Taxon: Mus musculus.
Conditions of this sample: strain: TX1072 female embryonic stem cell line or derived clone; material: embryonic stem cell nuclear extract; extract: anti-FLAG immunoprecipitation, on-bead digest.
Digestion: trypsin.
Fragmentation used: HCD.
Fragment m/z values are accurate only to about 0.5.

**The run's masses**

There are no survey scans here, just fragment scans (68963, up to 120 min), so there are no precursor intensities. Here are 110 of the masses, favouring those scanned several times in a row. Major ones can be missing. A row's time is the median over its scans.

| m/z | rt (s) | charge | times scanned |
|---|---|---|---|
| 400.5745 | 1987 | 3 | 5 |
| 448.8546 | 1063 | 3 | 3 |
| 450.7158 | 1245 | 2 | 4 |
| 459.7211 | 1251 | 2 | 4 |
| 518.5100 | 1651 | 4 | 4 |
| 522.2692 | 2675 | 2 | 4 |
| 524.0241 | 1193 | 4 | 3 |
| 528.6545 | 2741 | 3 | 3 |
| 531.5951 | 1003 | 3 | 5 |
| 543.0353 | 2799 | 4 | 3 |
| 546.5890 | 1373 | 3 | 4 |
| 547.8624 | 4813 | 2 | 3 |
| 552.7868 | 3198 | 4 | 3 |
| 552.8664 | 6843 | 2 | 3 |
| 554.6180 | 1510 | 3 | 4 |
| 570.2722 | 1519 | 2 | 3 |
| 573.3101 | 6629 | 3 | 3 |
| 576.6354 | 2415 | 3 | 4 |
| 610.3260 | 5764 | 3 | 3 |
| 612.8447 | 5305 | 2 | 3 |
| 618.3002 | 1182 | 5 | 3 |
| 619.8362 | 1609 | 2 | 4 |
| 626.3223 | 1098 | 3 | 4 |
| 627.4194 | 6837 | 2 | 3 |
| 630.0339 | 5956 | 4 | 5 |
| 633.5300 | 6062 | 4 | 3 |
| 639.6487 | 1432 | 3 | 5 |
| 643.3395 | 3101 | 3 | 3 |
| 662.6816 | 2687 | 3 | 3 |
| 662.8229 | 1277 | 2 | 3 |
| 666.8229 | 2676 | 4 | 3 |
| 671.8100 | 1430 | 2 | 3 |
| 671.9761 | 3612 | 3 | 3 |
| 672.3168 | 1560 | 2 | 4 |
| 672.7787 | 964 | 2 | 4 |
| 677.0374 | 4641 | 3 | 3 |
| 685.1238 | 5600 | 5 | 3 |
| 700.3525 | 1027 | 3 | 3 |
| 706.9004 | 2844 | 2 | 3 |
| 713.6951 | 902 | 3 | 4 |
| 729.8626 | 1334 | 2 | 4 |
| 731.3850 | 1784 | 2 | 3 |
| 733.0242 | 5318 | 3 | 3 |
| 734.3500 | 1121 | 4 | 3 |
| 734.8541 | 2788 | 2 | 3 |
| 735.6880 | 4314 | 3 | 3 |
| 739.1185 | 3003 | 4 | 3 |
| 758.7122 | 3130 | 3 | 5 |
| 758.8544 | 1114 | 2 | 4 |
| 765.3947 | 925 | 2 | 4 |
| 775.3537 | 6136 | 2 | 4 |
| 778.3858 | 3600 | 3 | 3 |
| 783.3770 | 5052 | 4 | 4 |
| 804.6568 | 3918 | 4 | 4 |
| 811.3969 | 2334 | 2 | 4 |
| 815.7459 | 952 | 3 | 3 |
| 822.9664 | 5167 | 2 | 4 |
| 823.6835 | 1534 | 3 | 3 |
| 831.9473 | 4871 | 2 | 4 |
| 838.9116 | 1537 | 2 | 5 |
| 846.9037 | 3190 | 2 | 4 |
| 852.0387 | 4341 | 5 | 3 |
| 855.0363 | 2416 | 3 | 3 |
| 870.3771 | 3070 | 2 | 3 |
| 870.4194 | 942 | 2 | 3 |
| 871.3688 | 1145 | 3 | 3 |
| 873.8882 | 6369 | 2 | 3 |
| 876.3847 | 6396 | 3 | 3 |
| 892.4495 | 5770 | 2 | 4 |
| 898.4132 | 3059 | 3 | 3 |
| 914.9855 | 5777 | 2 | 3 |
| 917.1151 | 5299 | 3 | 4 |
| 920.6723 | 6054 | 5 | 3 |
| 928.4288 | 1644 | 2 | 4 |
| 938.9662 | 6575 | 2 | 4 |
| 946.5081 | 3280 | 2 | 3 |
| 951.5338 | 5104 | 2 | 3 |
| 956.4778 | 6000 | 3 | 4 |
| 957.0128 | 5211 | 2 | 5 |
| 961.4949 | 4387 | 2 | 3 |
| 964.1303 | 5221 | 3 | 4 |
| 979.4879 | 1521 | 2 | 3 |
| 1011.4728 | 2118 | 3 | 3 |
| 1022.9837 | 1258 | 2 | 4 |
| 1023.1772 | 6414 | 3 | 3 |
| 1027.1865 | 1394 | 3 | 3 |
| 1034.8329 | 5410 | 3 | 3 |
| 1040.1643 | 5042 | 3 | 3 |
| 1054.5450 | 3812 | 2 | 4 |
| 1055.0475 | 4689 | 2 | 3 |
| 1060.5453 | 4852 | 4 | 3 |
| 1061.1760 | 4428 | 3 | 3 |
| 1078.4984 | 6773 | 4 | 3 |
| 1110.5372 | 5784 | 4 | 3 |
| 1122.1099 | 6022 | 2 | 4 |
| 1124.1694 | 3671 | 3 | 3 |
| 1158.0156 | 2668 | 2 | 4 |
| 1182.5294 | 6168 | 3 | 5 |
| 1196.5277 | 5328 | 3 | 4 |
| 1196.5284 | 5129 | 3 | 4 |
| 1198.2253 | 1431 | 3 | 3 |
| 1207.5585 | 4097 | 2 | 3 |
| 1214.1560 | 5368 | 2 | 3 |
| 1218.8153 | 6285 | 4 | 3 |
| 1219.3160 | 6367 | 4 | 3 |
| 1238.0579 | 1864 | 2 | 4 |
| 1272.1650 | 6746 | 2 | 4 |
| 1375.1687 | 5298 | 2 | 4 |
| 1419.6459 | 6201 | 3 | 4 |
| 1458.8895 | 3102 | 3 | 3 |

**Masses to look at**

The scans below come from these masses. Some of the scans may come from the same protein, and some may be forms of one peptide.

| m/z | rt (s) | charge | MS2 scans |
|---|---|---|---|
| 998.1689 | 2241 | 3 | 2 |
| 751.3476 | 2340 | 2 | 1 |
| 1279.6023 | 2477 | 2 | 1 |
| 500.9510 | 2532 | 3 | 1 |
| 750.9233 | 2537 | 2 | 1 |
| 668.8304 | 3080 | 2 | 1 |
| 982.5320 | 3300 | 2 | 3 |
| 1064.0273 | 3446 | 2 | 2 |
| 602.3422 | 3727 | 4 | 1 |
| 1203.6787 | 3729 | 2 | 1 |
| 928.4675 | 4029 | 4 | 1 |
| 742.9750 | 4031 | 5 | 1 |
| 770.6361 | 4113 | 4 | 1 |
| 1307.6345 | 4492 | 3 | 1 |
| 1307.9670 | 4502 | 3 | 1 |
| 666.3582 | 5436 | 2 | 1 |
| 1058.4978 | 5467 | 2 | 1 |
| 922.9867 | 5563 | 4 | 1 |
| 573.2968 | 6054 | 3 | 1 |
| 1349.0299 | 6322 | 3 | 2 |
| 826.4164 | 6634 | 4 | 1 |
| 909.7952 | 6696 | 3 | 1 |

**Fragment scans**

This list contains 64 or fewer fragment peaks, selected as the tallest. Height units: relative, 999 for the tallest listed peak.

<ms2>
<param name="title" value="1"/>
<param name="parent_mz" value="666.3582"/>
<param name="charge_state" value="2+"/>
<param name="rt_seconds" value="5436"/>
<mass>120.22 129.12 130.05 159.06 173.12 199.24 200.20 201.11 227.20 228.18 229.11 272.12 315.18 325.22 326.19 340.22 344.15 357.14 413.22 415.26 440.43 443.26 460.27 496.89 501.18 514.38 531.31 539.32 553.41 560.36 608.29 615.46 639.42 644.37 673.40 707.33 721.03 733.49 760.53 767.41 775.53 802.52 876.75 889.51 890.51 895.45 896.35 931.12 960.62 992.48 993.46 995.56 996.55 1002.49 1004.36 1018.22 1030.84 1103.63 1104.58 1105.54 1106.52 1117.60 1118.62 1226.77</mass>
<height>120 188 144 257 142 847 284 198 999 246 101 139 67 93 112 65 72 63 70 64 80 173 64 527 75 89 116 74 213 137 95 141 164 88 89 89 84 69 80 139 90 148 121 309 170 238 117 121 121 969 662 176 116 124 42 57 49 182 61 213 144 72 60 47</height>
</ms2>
Peak annotations: 120.22 [immonium F] | 129.12 [y1-H2O] | 199.24 [a2] | 227.20 [b2] | 340.22 [b3] | 413.22 [y3] | 496.89 [y8++] | 553.41 [y9++] | 560.36 [y4] | 707.33 [y5] | 895.45 [y7] | 896.35 [y7 isotope] | 992.48 [y8] | 993.46 [y8 isotope] | 1004.36 [b9-H2O] | 1105.54 [y9] | 1106.52 [y9 isotope]
Top hit: LLLPSTFFCYK 99%

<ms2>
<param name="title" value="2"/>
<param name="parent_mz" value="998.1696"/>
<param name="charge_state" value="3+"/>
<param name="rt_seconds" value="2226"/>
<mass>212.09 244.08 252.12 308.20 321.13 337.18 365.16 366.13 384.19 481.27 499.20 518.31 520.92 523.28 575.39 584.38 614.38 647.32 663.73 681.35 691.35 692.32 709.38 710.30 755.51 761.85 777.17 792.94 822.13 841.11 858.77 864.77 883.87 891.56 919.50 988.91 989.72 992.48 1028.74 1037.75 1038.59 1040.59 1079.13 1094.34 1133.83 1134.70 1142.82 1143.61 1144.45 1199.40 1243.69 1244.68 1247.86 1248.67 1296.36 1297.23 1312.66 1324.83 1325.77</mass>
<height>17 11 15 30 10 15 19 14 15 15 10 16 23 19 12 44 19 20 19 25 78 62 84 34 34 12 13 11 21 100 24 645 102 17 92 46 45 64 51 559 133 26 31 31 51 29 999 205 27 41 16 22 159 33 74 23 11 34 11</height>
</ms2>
Peak annotations: 520.92 [y10++] | 584.38 [y5] | 691.35 [b8-H2O] | 709.38 [b8] | 710.30 [b8 isotope] | 841.11 [y18++] | 864.77 [y27+++] | 883.87 [y28+++] | 919.50 [b10 or b21++] | 988.91 [y21++] | 992.48 [parent-H2O+++] | 1028.74 [y22-H2O++] | 1037.75 [y22++] | 1040.59 [y10] | 1094.34 [y23++] | 1133.83 [y24-H2O++] | 1142.82 [y24++] | 1199.40 [y25++] | 1247.86 [y26++] | 1296.36 [y27++] | 1324.83 [y28++]
Top hit: GEGTGPPLPLPPAQPGAEGGGDRGAGDRPSPK 90%

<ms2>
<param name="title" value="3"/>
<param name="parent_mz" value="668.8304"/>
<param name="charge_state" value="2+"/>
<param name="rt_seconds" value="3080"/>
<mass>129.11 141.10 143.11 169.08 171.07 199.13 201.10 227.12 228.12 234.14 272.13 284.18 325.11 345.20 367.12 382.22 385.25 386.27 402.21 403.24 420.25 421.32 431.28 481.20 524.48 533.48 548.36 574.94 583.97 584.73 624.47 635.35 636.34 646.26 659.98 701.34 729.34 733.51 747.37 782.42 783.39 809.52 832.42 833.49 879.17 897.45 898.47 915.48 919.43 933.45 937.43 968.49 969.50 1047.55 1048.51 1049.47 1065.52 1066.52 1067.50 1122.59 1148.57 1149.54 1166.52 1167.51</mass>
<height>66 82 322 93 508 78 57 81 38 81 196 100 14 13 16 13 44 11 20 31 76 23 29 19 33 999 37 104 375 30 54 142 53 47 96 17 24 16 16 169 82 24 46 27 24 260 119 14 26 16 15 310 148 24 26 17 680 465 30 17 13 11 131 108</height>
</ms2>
Peak annotations: 272.13 [b3] | 385.25 [y3-H2O] | 403.24 [y3] | 533.48 [y8++] | 659.98 [parent-H2O++] | 782.42 [y6] | 783.39 [y6 isotope] | 968.49 [y7] | 969.50 [y7 isotope] | 1048.51 [y8-NH3] | 1049.47 [y8-NH3 isotope] | 1065.52 [y8] | 1066.52 [y8 isotope]
Top hit: AISPWSYELDR 90%

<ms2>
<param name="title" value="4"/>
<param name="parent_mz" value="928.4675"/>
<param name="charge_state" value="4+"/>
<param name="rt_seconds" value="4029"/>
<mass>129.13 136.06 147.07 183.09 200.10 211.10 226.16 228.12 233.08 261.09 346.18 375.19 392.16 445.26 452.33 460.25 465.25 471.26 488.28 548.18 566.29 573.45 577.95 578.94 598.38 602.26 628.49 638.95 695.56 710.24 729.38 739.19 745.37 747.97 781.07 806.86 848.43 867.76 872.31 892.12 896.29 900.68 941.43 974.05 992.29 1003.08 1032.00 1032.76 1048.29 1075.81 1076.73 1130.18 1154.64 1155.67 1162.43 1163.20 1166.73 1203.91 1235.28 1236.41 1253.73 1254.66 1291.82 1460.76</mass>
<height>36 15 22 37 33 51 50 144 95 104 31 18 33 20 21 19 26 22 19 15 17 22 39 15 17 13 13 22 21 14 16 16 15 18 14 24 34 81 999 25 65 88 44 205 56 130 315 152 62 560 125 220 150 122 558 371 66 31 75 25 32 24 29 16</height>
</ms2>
Peak annotations: 129.13 [y1-H2O] | 136.06 [immonium Y] | 147.07 [y1] | 200.10 [a2] | 211.10 [b2-NH3] | 228.12 [b2] | 346.18 [y3] | 465.25 [y8++] | 471.26 [b4-NH3] | 488.28 [b4] | 577.95 [y10++] | 872.31 [b8-H2O] | 1032.00 [y27+++] | 1048.29 [y18++] | 1154.64 [y10] | 1155.67 [y10 isotope] | 1253.73 [y11] | 1254.66 [y11 isotope]
Top hit: INPYMSSPCHIEMILTEKEQIVPKPEEEVAQK 90%

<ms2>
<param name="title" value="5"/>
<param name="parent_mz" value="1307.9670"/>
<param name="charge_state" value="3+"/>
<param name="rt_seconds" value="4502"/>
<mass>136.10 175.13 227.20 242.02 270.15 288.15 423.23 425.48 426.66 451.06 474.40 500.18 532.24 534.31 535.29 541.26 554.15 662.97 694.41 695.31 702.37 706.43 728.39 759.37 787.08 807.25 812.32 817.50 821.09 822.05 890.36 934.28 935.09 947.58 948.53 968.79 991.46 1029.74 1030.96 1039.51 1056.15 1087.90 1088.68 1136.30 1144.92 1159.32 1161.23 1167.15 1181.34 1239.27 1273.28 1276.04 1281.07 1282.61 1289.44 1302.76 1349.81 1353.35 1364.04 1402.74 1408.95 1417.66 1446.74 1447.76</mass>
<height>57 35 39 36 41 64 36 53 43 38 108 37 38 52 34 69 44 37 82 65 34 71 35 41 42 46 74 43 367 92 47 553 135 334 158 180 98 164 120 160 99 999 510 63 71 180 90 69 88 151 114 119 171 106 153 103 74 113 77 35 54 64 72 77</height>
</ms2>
Peak annotations: 136.10 [immonium Y] | 175.13 [y1] | 270.15 [b3-H2O] | 288.15 [b3] | 423.23 [a4] | 451.06 [b4] | 474.40 [y9++] | 541.26 [y5] | 694.41 [b6-H2O] | 821.09 [y15++] | 934.28 [y17++] | 947.58 [y9] | 948.53 [y9 isotope] | 1039.51 [y19++] | 1087.90 [y20++] | 1136.30 [y21-H2O++] | 1181.34 [b21-H2O++] | 1239.27 [y23++] | 1281.07 [y24-H2O++ or y24-NH3++] | 1289.44 [y24++ or y34+++]
Top hit: GDDYFNYNVQQTSTN(+0.98)PPLPEPGYFTKPPLVAHASR 20% / GDDYFNYNVQQTSTNPPLPEPGYFTKPPLVAHASR via the M+1 peak 15%
A deamidated peptide is hard to tell from a heavier isotope of the unmodified one.

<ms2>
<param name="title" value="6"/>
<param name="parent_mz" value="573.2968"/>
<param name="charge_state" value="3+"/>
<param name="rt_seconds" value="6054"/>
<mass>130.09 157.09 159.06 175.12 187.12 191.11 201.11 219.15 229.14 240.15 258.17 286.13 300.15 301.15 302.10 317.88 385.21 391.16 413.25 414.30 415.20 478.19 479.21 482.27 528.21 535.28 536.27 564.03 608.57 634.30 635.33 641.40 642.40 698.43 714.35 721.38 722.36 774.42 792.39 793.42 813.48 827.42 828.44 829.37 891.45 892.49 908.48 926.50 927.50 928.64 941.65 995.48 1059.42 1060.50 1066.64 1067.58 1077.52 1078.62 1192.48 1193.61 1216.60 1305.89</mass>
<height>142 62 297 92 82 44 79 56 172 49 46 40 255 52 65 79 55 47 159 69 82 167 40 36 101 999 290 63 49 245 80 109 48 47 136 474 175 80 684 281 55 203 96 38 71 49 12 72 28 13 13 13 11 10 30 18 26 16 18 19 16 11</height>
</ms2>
Peak annotations: 157.09 [y1-H2O] | 159.06 [immonium W] | 175.12 [y1] | 201.11 [a2] | 229.14 [b2] | 286.13 [y2-H2O] | 300.15 [b3] | 317.88 [y6++] | 385.21 [a4] | 391.16 [y3] | 413.25 [b4] | 478.19 [y4] | 479.21 [y4 isotope] | 535.28 [y5] | 536.27 [y5 isotope] | 634.30 [y6] | 635.33 [y6 isotope] | 641.40 [b6] | 642.40 [b6 isotope] | 721.38 [y7] | 722.36 [y7 isotope] | 774.42 [y8-H2O] | 792.39 [y8] | 793.42 [y8 isotope] | 827.42 [b7] | 828.44 [b7 isotope] | 891.45 [y9] | 892.49 [y9 isotope] | 926.50 [b8] | 927.50 [b8 isotope] | 1066.64 [b10-H2O] | 1067.58 [b10-H2O isotope] | 1077.52 [y10] | 1078.62 [y10 isotope] | 1192.48 [y11]
Top hit: IDALLDWVASVGSSER 99%

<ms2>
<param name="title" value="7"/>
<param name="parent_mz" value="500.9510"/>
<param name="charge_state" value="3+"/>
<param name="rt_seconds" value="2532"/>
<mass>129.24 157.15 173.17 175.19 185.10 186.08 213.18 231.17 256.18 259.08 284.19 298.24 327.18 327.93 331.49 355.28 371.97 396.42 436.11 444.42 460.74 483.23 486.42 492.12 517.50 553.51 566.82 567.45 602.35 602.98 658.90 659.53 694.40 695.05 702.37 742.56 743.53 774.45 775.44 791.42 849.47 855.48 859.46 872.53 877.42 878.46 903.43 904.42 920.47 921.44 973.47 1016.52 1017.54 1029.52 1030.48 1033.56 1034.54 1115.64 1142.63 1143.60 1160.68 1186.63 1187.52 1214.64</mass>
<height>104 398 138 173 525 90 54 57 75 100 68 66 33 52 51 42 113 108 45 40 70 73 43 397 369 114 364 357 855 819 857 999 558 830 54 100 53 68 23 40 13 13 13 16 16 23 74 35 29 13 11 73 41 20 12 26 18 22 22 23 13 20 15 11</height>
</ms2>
Peak annotations: 157.15 [a2 or y1-H2O] | 175.19 [y1] | 185.10 [b2] | 298.24 [b3] | 396.42 [y6++] | 460.74 [y7++] | 517.50 [y8++] | 566.82 [y9++] | 602.35 [y10++] | 658.90 [y11++] | 694.40 [y12++] | 774.45 [y6-NH3] | 775.44 [y6-NH3 isotope] | 791.42 [y6] | 903.43 [y7-NH3] | 904.42 [y7-NH3 isotope] | 920.47 [y7] | 921.44 [y7 isotope] | 1016.52 [y8-NH3] | 1017.54 [y8-NH3 isotope] | 1033.56 [y8] | 1034.54 [y8 isotope] | 1115.64 [y9-NH3] | 1186.63 [y10-NH3] | 1187.52 [y10-NH3 isotope]
Top hit: IAIAVLEETTRER 99%

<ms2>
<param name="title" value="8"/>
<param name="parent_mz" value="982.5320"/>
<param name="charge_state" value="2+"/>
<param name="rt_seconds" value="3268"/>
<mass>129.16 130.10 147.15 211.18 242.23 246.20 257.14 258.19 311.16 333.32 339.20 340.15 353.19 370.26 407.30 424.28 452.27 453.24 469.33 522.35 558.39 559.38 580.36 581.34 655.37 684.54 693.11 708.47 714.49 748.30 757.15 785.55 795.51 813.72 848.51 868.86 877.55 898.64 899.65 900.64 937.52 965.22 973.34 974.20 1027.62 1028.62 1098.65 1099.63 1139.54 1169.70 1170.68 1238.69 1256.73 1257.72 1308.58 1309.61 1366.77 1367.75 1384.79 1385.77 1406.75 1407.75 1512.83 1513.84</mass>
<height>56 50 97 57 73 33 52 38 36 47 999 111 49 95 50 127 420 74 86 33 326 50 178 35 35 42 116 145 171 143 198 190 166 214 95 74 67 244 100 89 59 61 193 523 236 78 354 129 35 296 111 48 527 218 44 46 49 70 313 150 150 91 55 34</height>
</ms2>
Peak annotations: 129.16 [y1-H2O] | 147.15 [y1] | 246.20 [y2] | 333.32 [y3] | 558.39 [y6] | 559.38 [y6 isotope] | 785.55 [y8] | 848.51 [b8-H2O] | 898.64 [y9] | 899.65 [y9 isotope] | 937.52 [b9] | 973.34 [parent-H2O++] | 1027.62 [y10] | 1028.62 [y10 isotope] | 1098.65 [y11] | 1099.63 [y11 isotope] | 1406.75 [b13] | 1407.75 [b13 isotope]
Top hit: PVQMQQPGAELVKPGASVK 90%

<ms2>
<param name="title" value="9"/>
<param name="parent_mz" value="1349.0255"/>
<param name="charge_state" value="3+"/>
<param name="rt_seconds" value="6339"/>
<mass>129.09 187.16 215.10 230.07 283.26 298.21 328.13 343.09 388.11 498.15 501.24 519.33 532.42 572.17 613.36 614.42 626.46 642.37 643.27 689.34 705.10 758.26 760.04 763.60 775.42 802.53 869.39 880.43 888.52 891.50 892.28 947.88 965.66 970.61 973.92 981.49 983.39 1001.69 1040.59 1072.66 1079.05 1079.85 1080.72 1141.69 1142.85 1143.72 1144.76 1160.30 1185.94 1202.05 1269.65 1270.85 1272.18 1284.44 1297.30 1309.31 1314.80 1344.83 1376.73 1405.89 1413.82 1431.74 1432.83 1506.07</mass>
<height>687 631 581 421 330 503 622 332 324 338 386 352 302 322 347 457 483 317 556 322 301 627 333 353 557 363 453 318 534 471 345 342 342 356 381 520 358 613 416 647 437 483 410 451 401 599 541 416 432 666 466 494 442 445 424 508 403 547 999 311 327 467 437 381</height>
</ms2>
Peak annotations: 129.09 [y1-H2O] | 230.07 [a3] | 519.33 [y5] | 760.04 [b15++] | 775.42 [y7] | 888.52 [y8] | 1001.69 [y9] | 1072.66 [y10] | 1143.72 [y11] | 1144.76 [y11 isotope] | 1202.05 [b23++] | 1344.83 [y13] | 1431.74 [y14] | 1432.83 [y14 isotope]
Top hit: TGVACSVSQ(+0.98)AQKDELILEGNDIELVSNSAALIQQATTVK 35% / TGVACSVSQAQ(+0.98)KDELILEGNDIELVSNSAALIQQATTVK 30%
Positional isomers that this scan does not fully resolve.

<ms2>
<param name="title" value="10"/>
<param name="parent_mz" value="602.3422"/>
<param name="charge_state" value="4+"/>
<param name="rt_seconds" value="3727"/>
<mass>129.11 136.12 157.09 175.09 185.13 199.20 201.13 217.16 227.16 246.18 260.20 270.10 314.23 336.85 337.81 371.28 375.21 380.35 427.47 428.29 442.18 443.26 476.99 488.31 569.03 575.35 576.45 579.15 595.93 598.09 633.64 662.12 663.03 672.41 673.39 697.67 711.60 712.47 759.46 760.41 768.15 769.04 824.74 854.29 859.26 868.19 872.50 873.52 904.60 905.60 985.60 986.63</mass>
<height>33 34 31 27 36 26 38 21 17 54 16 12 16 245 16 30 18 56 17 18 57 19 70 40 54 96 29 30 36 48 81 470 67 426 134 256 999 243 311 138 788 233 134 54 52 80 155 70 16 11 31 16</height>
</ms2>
Peak annotations: 129.11 [a1] | 157.09 [y1-H2O] | 175.09 [y1] | 185.13 [b3++] | 246.18 [y2] | 336.85 [y6++] | 375.21 [y3] | 380.35 [y7++] | 476.99 [b8++] | 488.31 [y4] | 569.03 [b10++] | 575.35 [y5] | 576.45 [y5 isotope] | 633.64 [b11++] | 662.12 [b12++] | 672.41 [y6] | 673.39 [y6 isotope] | 711.60 [b13++] | 759.46 [y7] | 760.41 [y7 isotope] | 768.15 [b14++] | 824.74 [b15++] | 868.19 [b16++] | 872.50 [y8] | 873.52 [y8 isotope] | 985.60 [y9] | 986.63 [y9 isotope]
Top hit: RLVSRPQDALEGVILSPSLEAR 99%

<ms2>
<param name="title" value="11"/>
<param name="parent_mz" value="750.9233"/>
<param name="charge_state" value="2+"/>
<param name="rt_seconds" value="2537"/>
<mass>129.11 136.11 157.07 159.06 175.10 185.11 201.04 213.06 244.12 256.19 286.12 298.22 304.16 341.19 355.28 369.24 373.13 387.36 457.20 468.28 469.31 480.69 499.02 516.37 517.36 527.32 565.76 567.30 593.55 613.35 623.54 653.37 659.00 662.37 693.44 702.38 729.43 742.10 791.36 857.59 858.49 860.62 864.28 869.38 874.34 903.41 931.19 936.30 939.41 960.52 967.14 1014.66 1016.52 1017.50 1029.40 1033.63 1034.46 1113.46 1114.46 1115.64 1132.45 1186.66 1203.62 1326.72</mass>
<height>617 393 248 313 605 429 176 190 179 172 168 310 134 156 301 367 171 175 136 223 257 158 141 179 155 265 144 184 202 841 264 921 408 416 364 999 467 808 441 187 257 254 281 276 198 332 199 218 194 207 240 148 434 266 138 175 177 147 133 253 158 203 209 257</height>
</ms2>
Same neutral mass as scan 7, at another charge and at about the same time. Recurring here: scan 7's b2, b3, y1, y6, y8 and y11++.
Peak annotations: 157.07 [y1-H2O or a2] | 175.10 [y1] | 185.11 [b2] | 286.12 [y2-H2O] | 298.22 [b3] | 304.16 [y2] | 341.19 [a4] | 369.24 [b4] | 387.36 [y6-H2O++] | 468.28 [b5] | 659.00 [y11++] | 662.37 [y5] | 742.10 [parent-H2O++] | 791.36 [y6] | 903.41 [y7-NH3] | 1016.52 [y8-NH3] | 1017.50 [y8-NH3 isotope] | 1033.63 [y8] | 1132.45 [y9] | 1203.62 [y10] | 1326.72 [b12]
Top hit: IAIAVLEETTRER 99%

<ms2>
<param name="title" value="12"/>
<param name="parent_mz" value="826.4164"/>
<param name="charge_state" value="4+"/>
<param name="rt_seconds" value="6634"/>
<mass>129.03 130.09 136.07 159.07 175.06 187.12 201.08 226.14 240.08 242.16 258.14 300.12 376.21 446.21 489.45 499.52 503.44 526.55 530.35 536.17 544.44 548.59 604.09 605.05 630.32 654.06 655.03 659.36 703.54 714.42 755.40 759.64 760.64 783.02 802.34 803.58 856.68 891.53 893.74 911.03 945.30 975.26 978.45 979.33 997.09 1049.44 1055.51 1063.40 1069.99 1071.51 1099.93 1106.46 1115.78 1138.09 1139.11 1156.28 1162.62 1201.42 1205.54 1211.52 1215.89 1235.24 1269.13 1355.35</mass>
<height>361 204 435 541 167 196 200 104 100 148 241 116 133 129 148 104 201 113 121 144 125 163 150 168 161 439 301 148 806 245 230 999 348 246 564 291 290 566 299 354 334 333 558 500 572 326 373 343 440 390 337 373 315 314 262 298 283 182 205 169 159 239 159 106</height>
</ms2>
Peak annotations: nothing assigned
Top hit: none found

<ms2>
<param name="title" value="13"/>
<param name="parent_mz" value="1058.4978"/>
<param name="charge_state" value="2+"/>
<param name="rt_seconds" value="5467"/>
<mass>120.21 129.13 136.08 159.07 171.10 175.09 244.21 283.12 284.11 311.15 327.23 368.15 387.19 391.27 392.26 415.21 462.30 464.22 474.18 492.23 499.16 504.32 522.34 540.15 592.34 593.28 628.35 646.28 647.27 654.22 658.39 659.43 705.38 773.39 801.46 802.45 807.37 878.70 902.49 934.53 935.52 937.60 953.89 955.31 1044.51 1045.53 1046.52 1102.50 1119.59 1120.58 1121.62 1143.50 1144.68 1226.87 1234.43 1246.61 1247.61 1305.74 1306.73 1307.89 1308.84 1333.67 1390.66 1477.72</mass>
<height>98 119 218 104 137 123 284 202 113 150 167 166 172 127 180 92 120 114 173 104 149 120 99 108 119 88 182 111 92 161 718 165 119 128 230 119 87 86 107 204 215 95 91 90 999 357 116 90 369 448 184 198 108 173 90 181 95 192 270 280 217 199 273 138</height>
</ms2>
Peak annotations: 120.21 [immonium F] | 129.13 [y1-H2O] | 171.10 [b2] | 244.21 [y2] | 327.23 [b4-H2O] | 391.27 [y3] | 462.30 [y4] | 464.22 [a5] | 474.18 [b5-H2O] | 492.23 [b5] | 658.39 [y6] | 659.43 [y6 isotope] | 773.39 [y7] | 955.31 [b10-H2O] | 1044.51 [y10] | 1045.53 [y10 isotope] | 1143.50 [y11] | 1144.68 [y11 isotope] | 1246.61 [y12] | 1247.61 [y12 isotope] | 1333.67 [y13] | 1390.66 [y14] | 1477.72 [y15]
Top hit: AVSSFFSGSCVPCADPVAFPK 99%

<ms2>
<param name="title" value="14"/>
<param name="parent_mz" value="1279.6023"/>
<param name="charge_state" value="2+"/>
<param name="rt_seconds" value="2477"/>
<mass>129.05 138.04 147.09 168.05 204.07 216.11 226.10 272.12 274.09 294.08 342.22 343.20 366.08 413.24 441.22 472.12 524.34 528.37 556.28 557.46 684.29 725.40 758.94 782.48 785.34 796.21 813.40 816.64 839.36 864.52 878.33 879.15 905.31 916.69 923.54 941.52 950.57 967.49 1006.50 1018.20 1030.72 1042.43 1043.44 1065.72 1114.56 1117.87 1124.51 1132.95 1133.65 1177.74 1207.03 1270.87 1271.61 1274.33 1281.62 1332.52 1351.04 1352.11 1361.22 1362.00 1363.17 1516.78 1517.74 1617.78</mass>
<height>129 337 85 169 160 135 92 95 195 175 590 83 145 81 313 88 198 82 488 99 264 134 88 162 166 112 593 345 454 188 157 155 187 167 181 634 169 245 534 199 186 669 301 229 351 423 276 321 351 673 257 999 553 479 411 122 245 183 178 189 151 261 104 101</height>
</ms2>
Peak annotations: 129.05 [y1-H2O] | 147.09 [y1] | 294.08 [y2] | 342.22 [b3] | 413.24 [a4] | 441.22 [b4] | 524.34 [y4] | 528.37 [a5] | 556.28 [b5] | 557.46 [b5 isotope] | 684.29 [b6] | 725.40 [y6] | 758.94 [y14++] | 782.48 [y7] | 785.34 [a7] | 813.40 [b7] | 839.36 [y8] | 864.52 [y16-H2O++] | 923.54 [b8-H2O] | 941.52 [b8] | 967.49 [y9] | 1018.20 [b19++] | 1042.43 [b9] | 1043.44 [b9 isotope] | 1114.56 [y10] | 1132.95 [b21++] | 1177.74 [y21++] | 1270.87 [parent-H2O++] | 1332.52 [y12] | 1516.78 [y14] | 1517.74 [y14 isotope] | 1617.78 [y15]
Top hit: FGHVDQEKTPSFAFQGGSNTEFK 99%

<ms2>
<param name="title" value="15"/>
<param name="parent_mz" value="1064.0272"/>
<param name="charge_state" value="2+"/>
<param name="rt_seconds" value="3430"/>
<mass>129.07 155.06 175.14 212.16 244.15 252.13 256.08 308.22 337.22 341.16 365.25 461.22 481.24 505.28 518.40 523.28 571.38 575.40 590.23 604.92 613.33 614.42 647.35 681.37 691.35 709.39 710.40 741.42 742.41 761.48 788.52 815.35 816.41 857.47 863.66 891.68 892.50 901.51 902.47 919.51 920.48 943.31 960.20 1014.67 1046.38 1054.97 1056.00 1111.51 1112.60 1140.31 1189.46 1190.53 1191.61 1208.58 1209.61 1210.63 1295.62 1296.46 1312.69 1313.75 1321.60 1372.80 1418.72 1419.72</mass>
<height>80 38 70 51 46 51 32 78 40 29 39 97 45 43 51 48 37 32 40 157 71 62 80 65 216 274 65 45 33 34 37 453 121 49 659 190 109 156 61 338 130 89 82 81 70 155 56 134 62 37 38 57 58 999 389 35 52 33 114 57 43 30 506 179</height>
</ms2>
Compared with scan 2, this peptide measures about 865.45 Da lighter. The peaks in common include that scan's b8. Moved by the same mass, divided by the ion's charge: scan 2's y10 to 175.14 (y1 here), y22++ to 604.92 (y13++ here), y27++ to 863.66 (y18++ here).
Peak annotations: 175.14 [y1] | 244.15 [b3] | 461.22 [y5] | 481.24 [b6-H2O] | 590.23 [y6] | 604.92 [y13++] | 681.37 [a8] | 691.35 [b8-H2O] | 709.39 [b8] | 710.40 [b8 isotope] | 788.52 [b9-H2O] | 815.35 [y9] | 816.41 [y9 isotope] | 863.66 [y18++] | 901.51 [b10-H2O] | 919.51 [b10] | 920.48 [b10 isotope] | 943.31 [y10] | 1014.67 [y11] | 1054.97 [parent-H2O++] | 1111.51 [y12] | 1112.60 [y12 isotope] | 1190.53 [y13-H2O] | 1191.61 [y13-NH3] | 1208.58 [y13] | 1209.61 [y13 isotope] | 1295.62 [b14-NH3] | 1296.46 [b14-NH3 isotope] | 1312.69 [b14] | 1313.75 [b14 isotope] | 1321.60 [y14] | 1418.72 [y15] | 1419.72 [y15 isotope]
Top hit: GEGTGPPLPLPPAQPGAEGGGDR 99%

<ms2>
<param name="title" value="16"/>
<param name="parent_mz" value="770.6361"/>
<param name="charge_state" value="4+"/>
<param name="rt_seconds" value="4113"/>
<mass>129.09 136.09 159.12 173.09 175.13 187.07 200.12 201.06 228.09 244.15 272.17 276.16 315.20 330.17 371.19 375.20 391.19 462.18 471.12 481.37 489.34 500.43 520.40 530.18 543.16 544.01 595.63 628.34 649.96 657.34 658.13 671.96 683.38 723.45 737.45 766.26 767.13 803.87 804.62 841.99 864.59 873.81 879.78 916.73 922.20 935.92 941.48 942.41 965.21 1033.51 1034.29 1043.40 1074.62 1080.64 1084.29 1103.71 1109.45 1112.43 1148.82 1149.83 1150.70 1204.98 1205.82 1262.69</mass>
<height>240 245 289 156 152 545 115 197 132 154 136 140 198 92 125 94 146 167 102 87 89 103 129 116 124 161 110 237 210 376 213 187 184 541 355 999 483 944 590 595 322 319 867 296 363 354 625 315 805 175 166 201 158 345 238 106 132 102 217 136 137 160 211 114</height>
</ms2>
Peak annotations: 159.12 [a2] | 175.13 [y1] | 187.07 [b2] | 244.15 [y2-H2O] | 315.20 [b4] | 375.20 [y3] | 489.34 [y4] | 628.34 [y11++] | 671.96 [y12++] | 723.45 [y19+++] | 879.78 [y23+++] | 922.20 [y24+++] | 941.48 [y25+++] | 965.21 [y26+++] | 1033.51 [y18++] | 1084.29 [y19++] | 1148.82 [y20++] | 1204.98 [y21++]
Top hit: GEAGQNLLETMAHDRLSQSGHMLLNLSR via the M+1 peak 90%

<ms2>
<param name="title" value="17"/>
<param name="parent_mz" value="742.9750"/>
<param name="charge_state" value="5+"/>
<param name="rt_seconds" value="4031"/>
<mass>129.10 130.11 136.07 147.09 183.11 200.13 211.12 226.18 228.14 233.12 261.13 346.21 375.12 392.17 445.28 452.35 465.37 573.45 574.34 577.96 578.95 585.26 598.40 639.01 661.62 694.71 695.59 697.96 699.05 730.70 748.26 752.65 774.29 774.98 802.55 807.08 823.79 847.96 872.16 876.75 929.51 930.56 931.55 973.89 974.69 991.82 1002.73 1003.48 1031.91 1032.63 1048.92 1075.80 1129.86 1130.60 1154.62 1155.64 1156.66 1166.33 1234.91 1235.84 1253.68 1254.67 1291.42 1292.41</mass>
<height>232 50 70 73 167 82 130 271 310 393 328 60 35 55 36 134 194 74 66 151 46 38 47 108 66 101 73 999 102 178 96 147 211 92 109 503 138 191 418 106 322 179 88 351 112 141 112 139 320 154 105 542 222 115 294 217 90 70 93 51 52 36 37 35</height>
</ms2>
The same neutral mass as scan 4, at another charge and at about the same time. Recurring here: that scan's b2, y1, y3, y8++, y10, y10++, y11 and y27+++.
Peak annotations: 129.10 [y1-H2O] | 136.07 [immonium Y] | 147.09 [y1] | 200.13 [a2] | 211.12 [b2-NH3] | 228.14 [b2] | 346.21 [y3] | 445.28 [y4] | 465.37 [y8++] | 577.96 [y10++] | 661.62 [y17+++] | 748.26 [y13++] | 752.65 [b13++] | 823.79 [y21+++] | 876.75 [y15++] | 929.51 [y8] | 930.56 [y8 isotope] | 973.89 [y25+++] | 991.82 [y17++] | 1002.73 [y26+++] | 1031.91 [y27+++] | 1129.86 [y29+++] | 1130.60 [b10] | 1154.62 [y10] | 1155.64 [y10 isotope] | 1234.91 [y21++] | 1253.68 [y11] | 1254.67 [y11 isotope] | 1291.42 [y22++]
Top hit: INPYMSSPCHIEMILTEKEQIVPKPEEEVAQK 99%

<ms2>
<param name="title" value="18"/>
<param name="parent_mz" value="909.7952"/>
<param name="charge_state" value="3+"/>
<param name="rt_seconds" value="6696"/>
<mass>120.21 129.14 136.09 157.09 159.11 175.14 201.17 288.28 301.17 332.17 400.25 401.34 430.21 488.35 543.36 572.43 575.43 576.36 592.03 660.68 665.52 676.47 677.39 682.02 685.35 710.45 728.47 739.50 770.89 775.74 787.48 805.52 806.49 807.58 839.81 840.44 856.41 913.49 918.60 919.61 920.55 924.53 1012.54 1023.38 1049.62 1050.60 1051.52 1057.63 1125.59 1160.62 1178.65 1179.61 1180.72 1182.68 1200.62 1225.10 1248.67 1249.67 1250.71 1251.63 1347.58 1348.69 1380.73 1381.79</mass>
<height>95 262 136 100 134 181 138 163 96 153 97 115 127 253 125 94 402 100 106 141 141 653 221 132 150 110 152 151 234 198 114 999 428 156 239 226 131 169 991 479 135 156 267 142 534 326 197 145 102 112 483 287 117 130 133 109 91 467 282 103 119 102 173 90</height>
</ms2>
Peak annotations: 120.21 [immonium F] | 129.14 [a2] | 157.09 [b2] | 175.14 [y1] | 288.28 [y2] | 400.25 [b5] | 401.34 [y3] | 488.35 [y4] | 592.03 [b13-H2O++] | 665.52 [b14-H2O++] | 710.45 [b8-H2O] | 728.47 [b8] | 775.74 [b16++] | 839.81 [b17++] | 856.41 [b9] | 913.49 [b10 or b18++] | 1012.54 [b11] | 1049.62 [y9] | 1050.60 [y9 isotope] | 1160.62 [y10-H2O] | 1178.65 [y10] | 1179.61 [y10 isotope] | 1182.68 [b13-H2O] | 1200.62 [b13] | 1249.67 [y11] | 1347.58 [b14] | 1348.69 [b14 isotope] | 1380.73 [y12] | 1381.79 [y12 isotope]
Top hit: VGAGDSQLKGVSTFMAEM(+15.99)LETASILR 99%

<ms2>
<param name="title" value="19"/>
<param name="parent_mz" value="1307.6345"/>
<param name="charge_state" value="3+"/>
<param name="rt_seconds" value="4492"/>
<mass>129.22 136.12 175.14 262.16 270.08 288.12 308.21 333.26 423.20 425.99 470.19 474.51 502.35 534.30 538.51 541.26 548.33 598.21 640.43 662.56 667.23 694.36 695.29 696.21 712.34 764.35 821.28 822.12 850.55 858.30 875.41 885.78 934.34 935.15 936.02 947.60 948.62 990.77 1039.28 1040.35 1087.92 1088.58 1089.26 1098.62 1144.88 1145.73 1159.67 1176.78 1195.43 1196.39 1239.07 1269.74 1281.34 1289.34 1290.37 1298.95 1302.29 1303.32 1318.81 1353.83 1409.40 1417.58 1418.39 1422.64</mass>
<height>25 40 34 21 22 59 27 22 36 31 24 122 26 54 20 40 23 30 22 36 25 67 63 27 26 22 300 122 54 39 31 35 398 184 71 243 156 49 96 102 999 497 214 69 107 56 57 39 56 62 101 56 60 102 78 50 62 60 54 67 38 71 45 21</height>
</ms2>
Peak annotations: 136.12 [immonium Y] | 175.14 [y1] | 262.16 [y2] | 270.08 [b3-H2O] | 288.12 [b3] | 333.26 [y3] | 425.99 [y8++] | 470.19 [y4] | 474.51 [y9++] | 538.51 [y10++] | 541.26 [y5] | 598.21 [b5] | 640.43 [y6] | 662.56 [y12++] | 712.34 [b6] | 821.28 [y15++] | 850.55 [y8] | 858.30 [b7-NH3] | 875.41 [b7] | 934.34 [y17++] | 947.60 [y9] | 948.62 [y9 isotope] | 990.77 [y18++] | 1039.28 [y19++] | 1087.92 [y20++] | 1088.58 [b9] | 1144.88 [y21++] | 1159.67 [y11-NH3] | 1176.78 [y11] | 1195.43 [y22++] | 1239.07 [y23++] | 1289.34 [y24++]
Top hit: GDDYFNYNVQQTSTNPPLPEPGYFTKPPLVAHASR 99%

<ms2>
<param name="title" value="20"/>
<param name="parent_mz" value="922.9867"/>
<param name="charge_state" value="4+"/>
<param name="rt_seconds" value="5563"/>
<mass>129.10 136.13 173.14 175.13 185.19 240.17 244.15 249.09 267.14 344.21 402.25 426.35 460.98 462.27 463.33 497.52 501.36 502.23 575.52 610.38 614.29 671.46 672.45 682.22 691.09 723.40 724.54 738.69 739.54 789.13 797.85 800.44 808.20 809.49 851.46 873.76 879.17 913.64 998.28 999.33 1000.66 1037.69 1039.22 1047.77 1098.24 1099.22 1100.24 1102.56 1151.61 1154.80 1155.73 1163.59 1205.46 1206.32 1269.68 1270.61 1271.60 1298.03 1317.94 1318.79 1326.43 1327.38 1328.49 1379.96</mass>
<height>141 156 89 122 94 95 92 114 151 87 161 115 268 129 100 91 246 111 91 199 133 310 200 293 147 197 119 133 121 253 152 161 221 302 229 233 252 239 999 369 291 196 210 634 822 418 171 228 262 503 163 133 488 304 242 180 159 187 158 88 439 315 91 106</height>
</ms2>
Peak annotations: 175.13 [y1] | 249.09 [b2-H2O] | 267.14 [b2] | 402.25 [y3] | 426.35 [b7++] | 501.36 [y4] | 502.23 [y4 isotope] | 610.38 [b5] | 614.29 [y5] | 671.46 [y6] | 691.09 [b13++] | 723.40 [b6] | 724.54 [b6 isotope] | 800.44 [y7] | 809.49 [y15++] | 851.46 [b7] | 913.64 [y8] | 998.28 [y18++] | 1000.66 [y9] | 1037.69 [b9] | 1047.77 [y19++] | 1098.24 [y20++] | 1151.61 [b11] | 1154.80 [y21++] | 1205.46 [y22++] | 1298.03 [y24++] | 1326.43 [y25++]
Top hit: EHPFVLQSVGGQTLTVFTESSSDKLSLEGIVVQR via the M+1 peak 90%

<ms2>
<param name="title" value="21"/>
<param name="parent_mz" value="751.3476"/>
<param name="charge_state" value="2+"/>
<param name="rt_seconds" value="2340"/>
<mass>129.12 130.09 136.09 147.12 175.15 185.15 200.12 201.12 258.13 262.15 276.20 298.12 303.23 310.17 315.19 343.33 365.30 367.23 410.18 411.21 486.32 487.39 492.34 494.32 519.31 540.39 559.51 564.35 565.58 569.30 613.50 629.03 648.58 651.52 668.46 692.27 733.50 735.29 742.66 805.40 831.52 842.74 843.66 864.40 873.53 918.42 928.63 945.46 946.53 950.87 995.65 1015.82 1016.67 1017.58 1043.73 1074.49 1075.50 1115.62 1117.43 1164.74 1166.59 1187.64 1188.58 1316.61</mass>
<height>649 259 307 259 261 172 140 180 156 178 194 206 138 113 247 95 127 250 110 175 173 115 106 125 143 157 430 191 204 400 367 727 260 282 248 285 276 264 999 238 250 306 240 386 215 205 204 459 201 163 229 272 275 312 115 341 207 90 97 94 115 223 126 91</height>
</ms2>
Peak annotations: 129.12 [y1-H2O] | 136.09 [immonium Y] | 147.12 [y1] | 298.12 [b3-NH3] | 310.17 [y2] | 315.19 [b3] | 367.23 [y3] | 410.18 [b4-H2O] | 411.21 [b4-NH3] | 569.30 [y5] | 668.46 [y6] | 742.66 [parent-H2O++] | 831.52 [y7] | 945.46 [y8] | 946.53 [y8 isotope] | 1074.49 [y9] | 1075.50 [y9 isotope] | 1117.43 [b10-H2O] | 1187.64 [y10] | 1188.58 [y10 isotope] | 1316.61 [y11]
Top hit: QGELENYVSDGYK 99%

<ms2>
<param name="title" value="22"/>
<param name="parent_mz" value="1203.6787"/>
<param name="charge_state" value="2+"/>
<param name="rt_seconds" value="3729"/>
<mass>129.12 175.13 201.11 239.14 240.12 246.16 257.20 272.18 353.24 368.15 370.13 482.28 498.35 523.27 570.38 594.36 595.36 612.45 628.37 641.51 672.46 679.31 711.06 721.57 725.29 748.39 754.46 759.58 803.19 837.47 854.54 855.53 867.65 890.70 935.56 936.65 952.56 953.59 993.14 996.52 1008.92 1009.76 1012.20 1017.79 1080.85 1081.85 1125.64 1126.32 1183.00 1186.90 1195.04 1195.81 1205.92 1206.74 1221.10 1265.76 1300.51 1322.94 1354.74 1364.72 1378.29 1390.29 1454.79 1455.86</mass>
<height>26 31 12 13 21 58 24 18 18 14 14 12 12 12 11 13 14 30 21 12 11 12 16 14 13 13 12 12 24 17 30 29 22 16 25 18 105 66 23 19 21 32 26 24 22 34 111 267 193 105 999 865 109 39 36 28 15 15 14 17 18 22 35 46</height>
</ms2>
Peak annotations: 129.12 [a1] | 175.13 [y1] | 246.16 [y2] | 612.45 [b5] | 854.54 [y8-H2O] | 935.56 [b8-NH3] | 936.65 [b8-NH3 isotope] | 952.56 [b8] | 953.59 [b8 isotope] | 1125.64 [y21++] | 1195.04 [parent-H2O++] | 1265.76 [b11] | 1454.79 [y14]
Top hit: RLVSRPQDALEGVILSPSLEAR 99%

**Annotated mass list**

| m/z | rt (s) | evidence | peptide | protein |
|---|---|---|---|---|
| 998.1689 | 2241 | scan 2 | GEGTGPPLPLPPAQPGAEGGGDRGAGDRPSPK | Atad3a |
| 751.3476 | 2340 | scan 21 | QGELENYVSDGYK | Baiap2 |
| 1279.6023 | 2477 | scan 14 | FGHVDQEKTPSFAFQGGSNTEFK | Ranbp2 |
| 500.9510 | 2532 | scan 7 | IAIAVLEETTRER | Ranbp2 |
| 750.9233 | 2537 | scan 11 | IAIAVLEETTRER | Ranbp2 |
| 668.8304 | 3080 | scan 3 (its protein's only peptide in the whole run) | AISPWSYELDR | Il25 (rests on one peptide) |
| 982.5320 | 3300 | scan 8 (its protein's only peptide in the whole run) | PVQMQQPGAELVKPGASVK | Fd (A2NXE8) (rests on one peptide) |
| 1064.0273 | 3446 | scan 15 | GEGTGPPLPLPPAQPGAEGGGDR | Atad3a |
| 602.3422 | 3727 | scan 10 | RLVSRPQDALEGVILSPSLEAR | Atad3a |
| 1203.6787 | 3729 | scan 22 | RLVSRPQDALEGVILSPSLEAR | Atad3a |
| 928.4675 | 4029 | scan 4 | INPYMSSPCHIEMILTEKEQIVPKPEEEVAQK | Rpl17 |
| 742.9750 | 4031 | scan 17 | INPYMSSPCHIEMILTEKEQIVPKPEEEVAQK | Rpl17 |
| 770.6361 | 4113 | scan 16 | GEAGQNLLETMAHDRLSQSGHMLLNLSR via the M+1 peak | Ranbp2 |
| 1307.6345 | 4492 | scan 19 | GDDYFNYNVQQTSTNPPLPEPGYFTKPPLVAHASR | Ranbp2 |
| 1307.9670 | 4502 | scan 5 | GDDYFNYNVQQTSTN(+0.98)PPLPEPGYFTKPPLVAHASR (only a guess) | Ranbp2, if the peptide is right |
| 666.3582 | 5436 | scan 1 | LLLPSTFFCYK | Ranbp2 |
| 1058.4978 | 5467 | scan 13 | AVSSFFSGSCVPCADPVAFPK | Tf |
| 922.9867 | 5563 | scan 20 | EHPFVLQSVGGQTLTVFTESSSDKLSLEGIVVQR via the M+1 peak | Gtf2f2 |
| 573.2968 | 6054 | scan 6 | IDALLDWVASVGSSER | Macf1 |
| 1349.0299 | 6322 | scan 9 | TGVACSVSQ(+0.98)AQKDELILEGNDIELVSNSAALIQQATTVK (only a guess) | Rpl9, if the peptide is right |
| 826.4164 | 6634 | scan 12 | unknown | - |
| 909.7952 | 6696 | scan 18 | VGAGDSQLKGVSTFMAEM(+15.99)LETASILR | Msh2 |

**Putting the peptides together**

- Scans 1, 7, 11, 14, 16 and 19: 5 peptides of E3 SUMO-protein ligase RanBP2 (Ranbp2, Q9ERU9). These scans cover residues 336-363, 957-991, 1696-1718, 2304-2316 and 2488-2498 of its 3053 residues. Scan 5 may belong here too.
- Scans 2, 10, 15 and 22: 3 peptides of ATPase family AAA domain-containing protein 3A (Atad3a, Q925I1). These scans cover residues 12-43 and 305-326 of its 591 residues.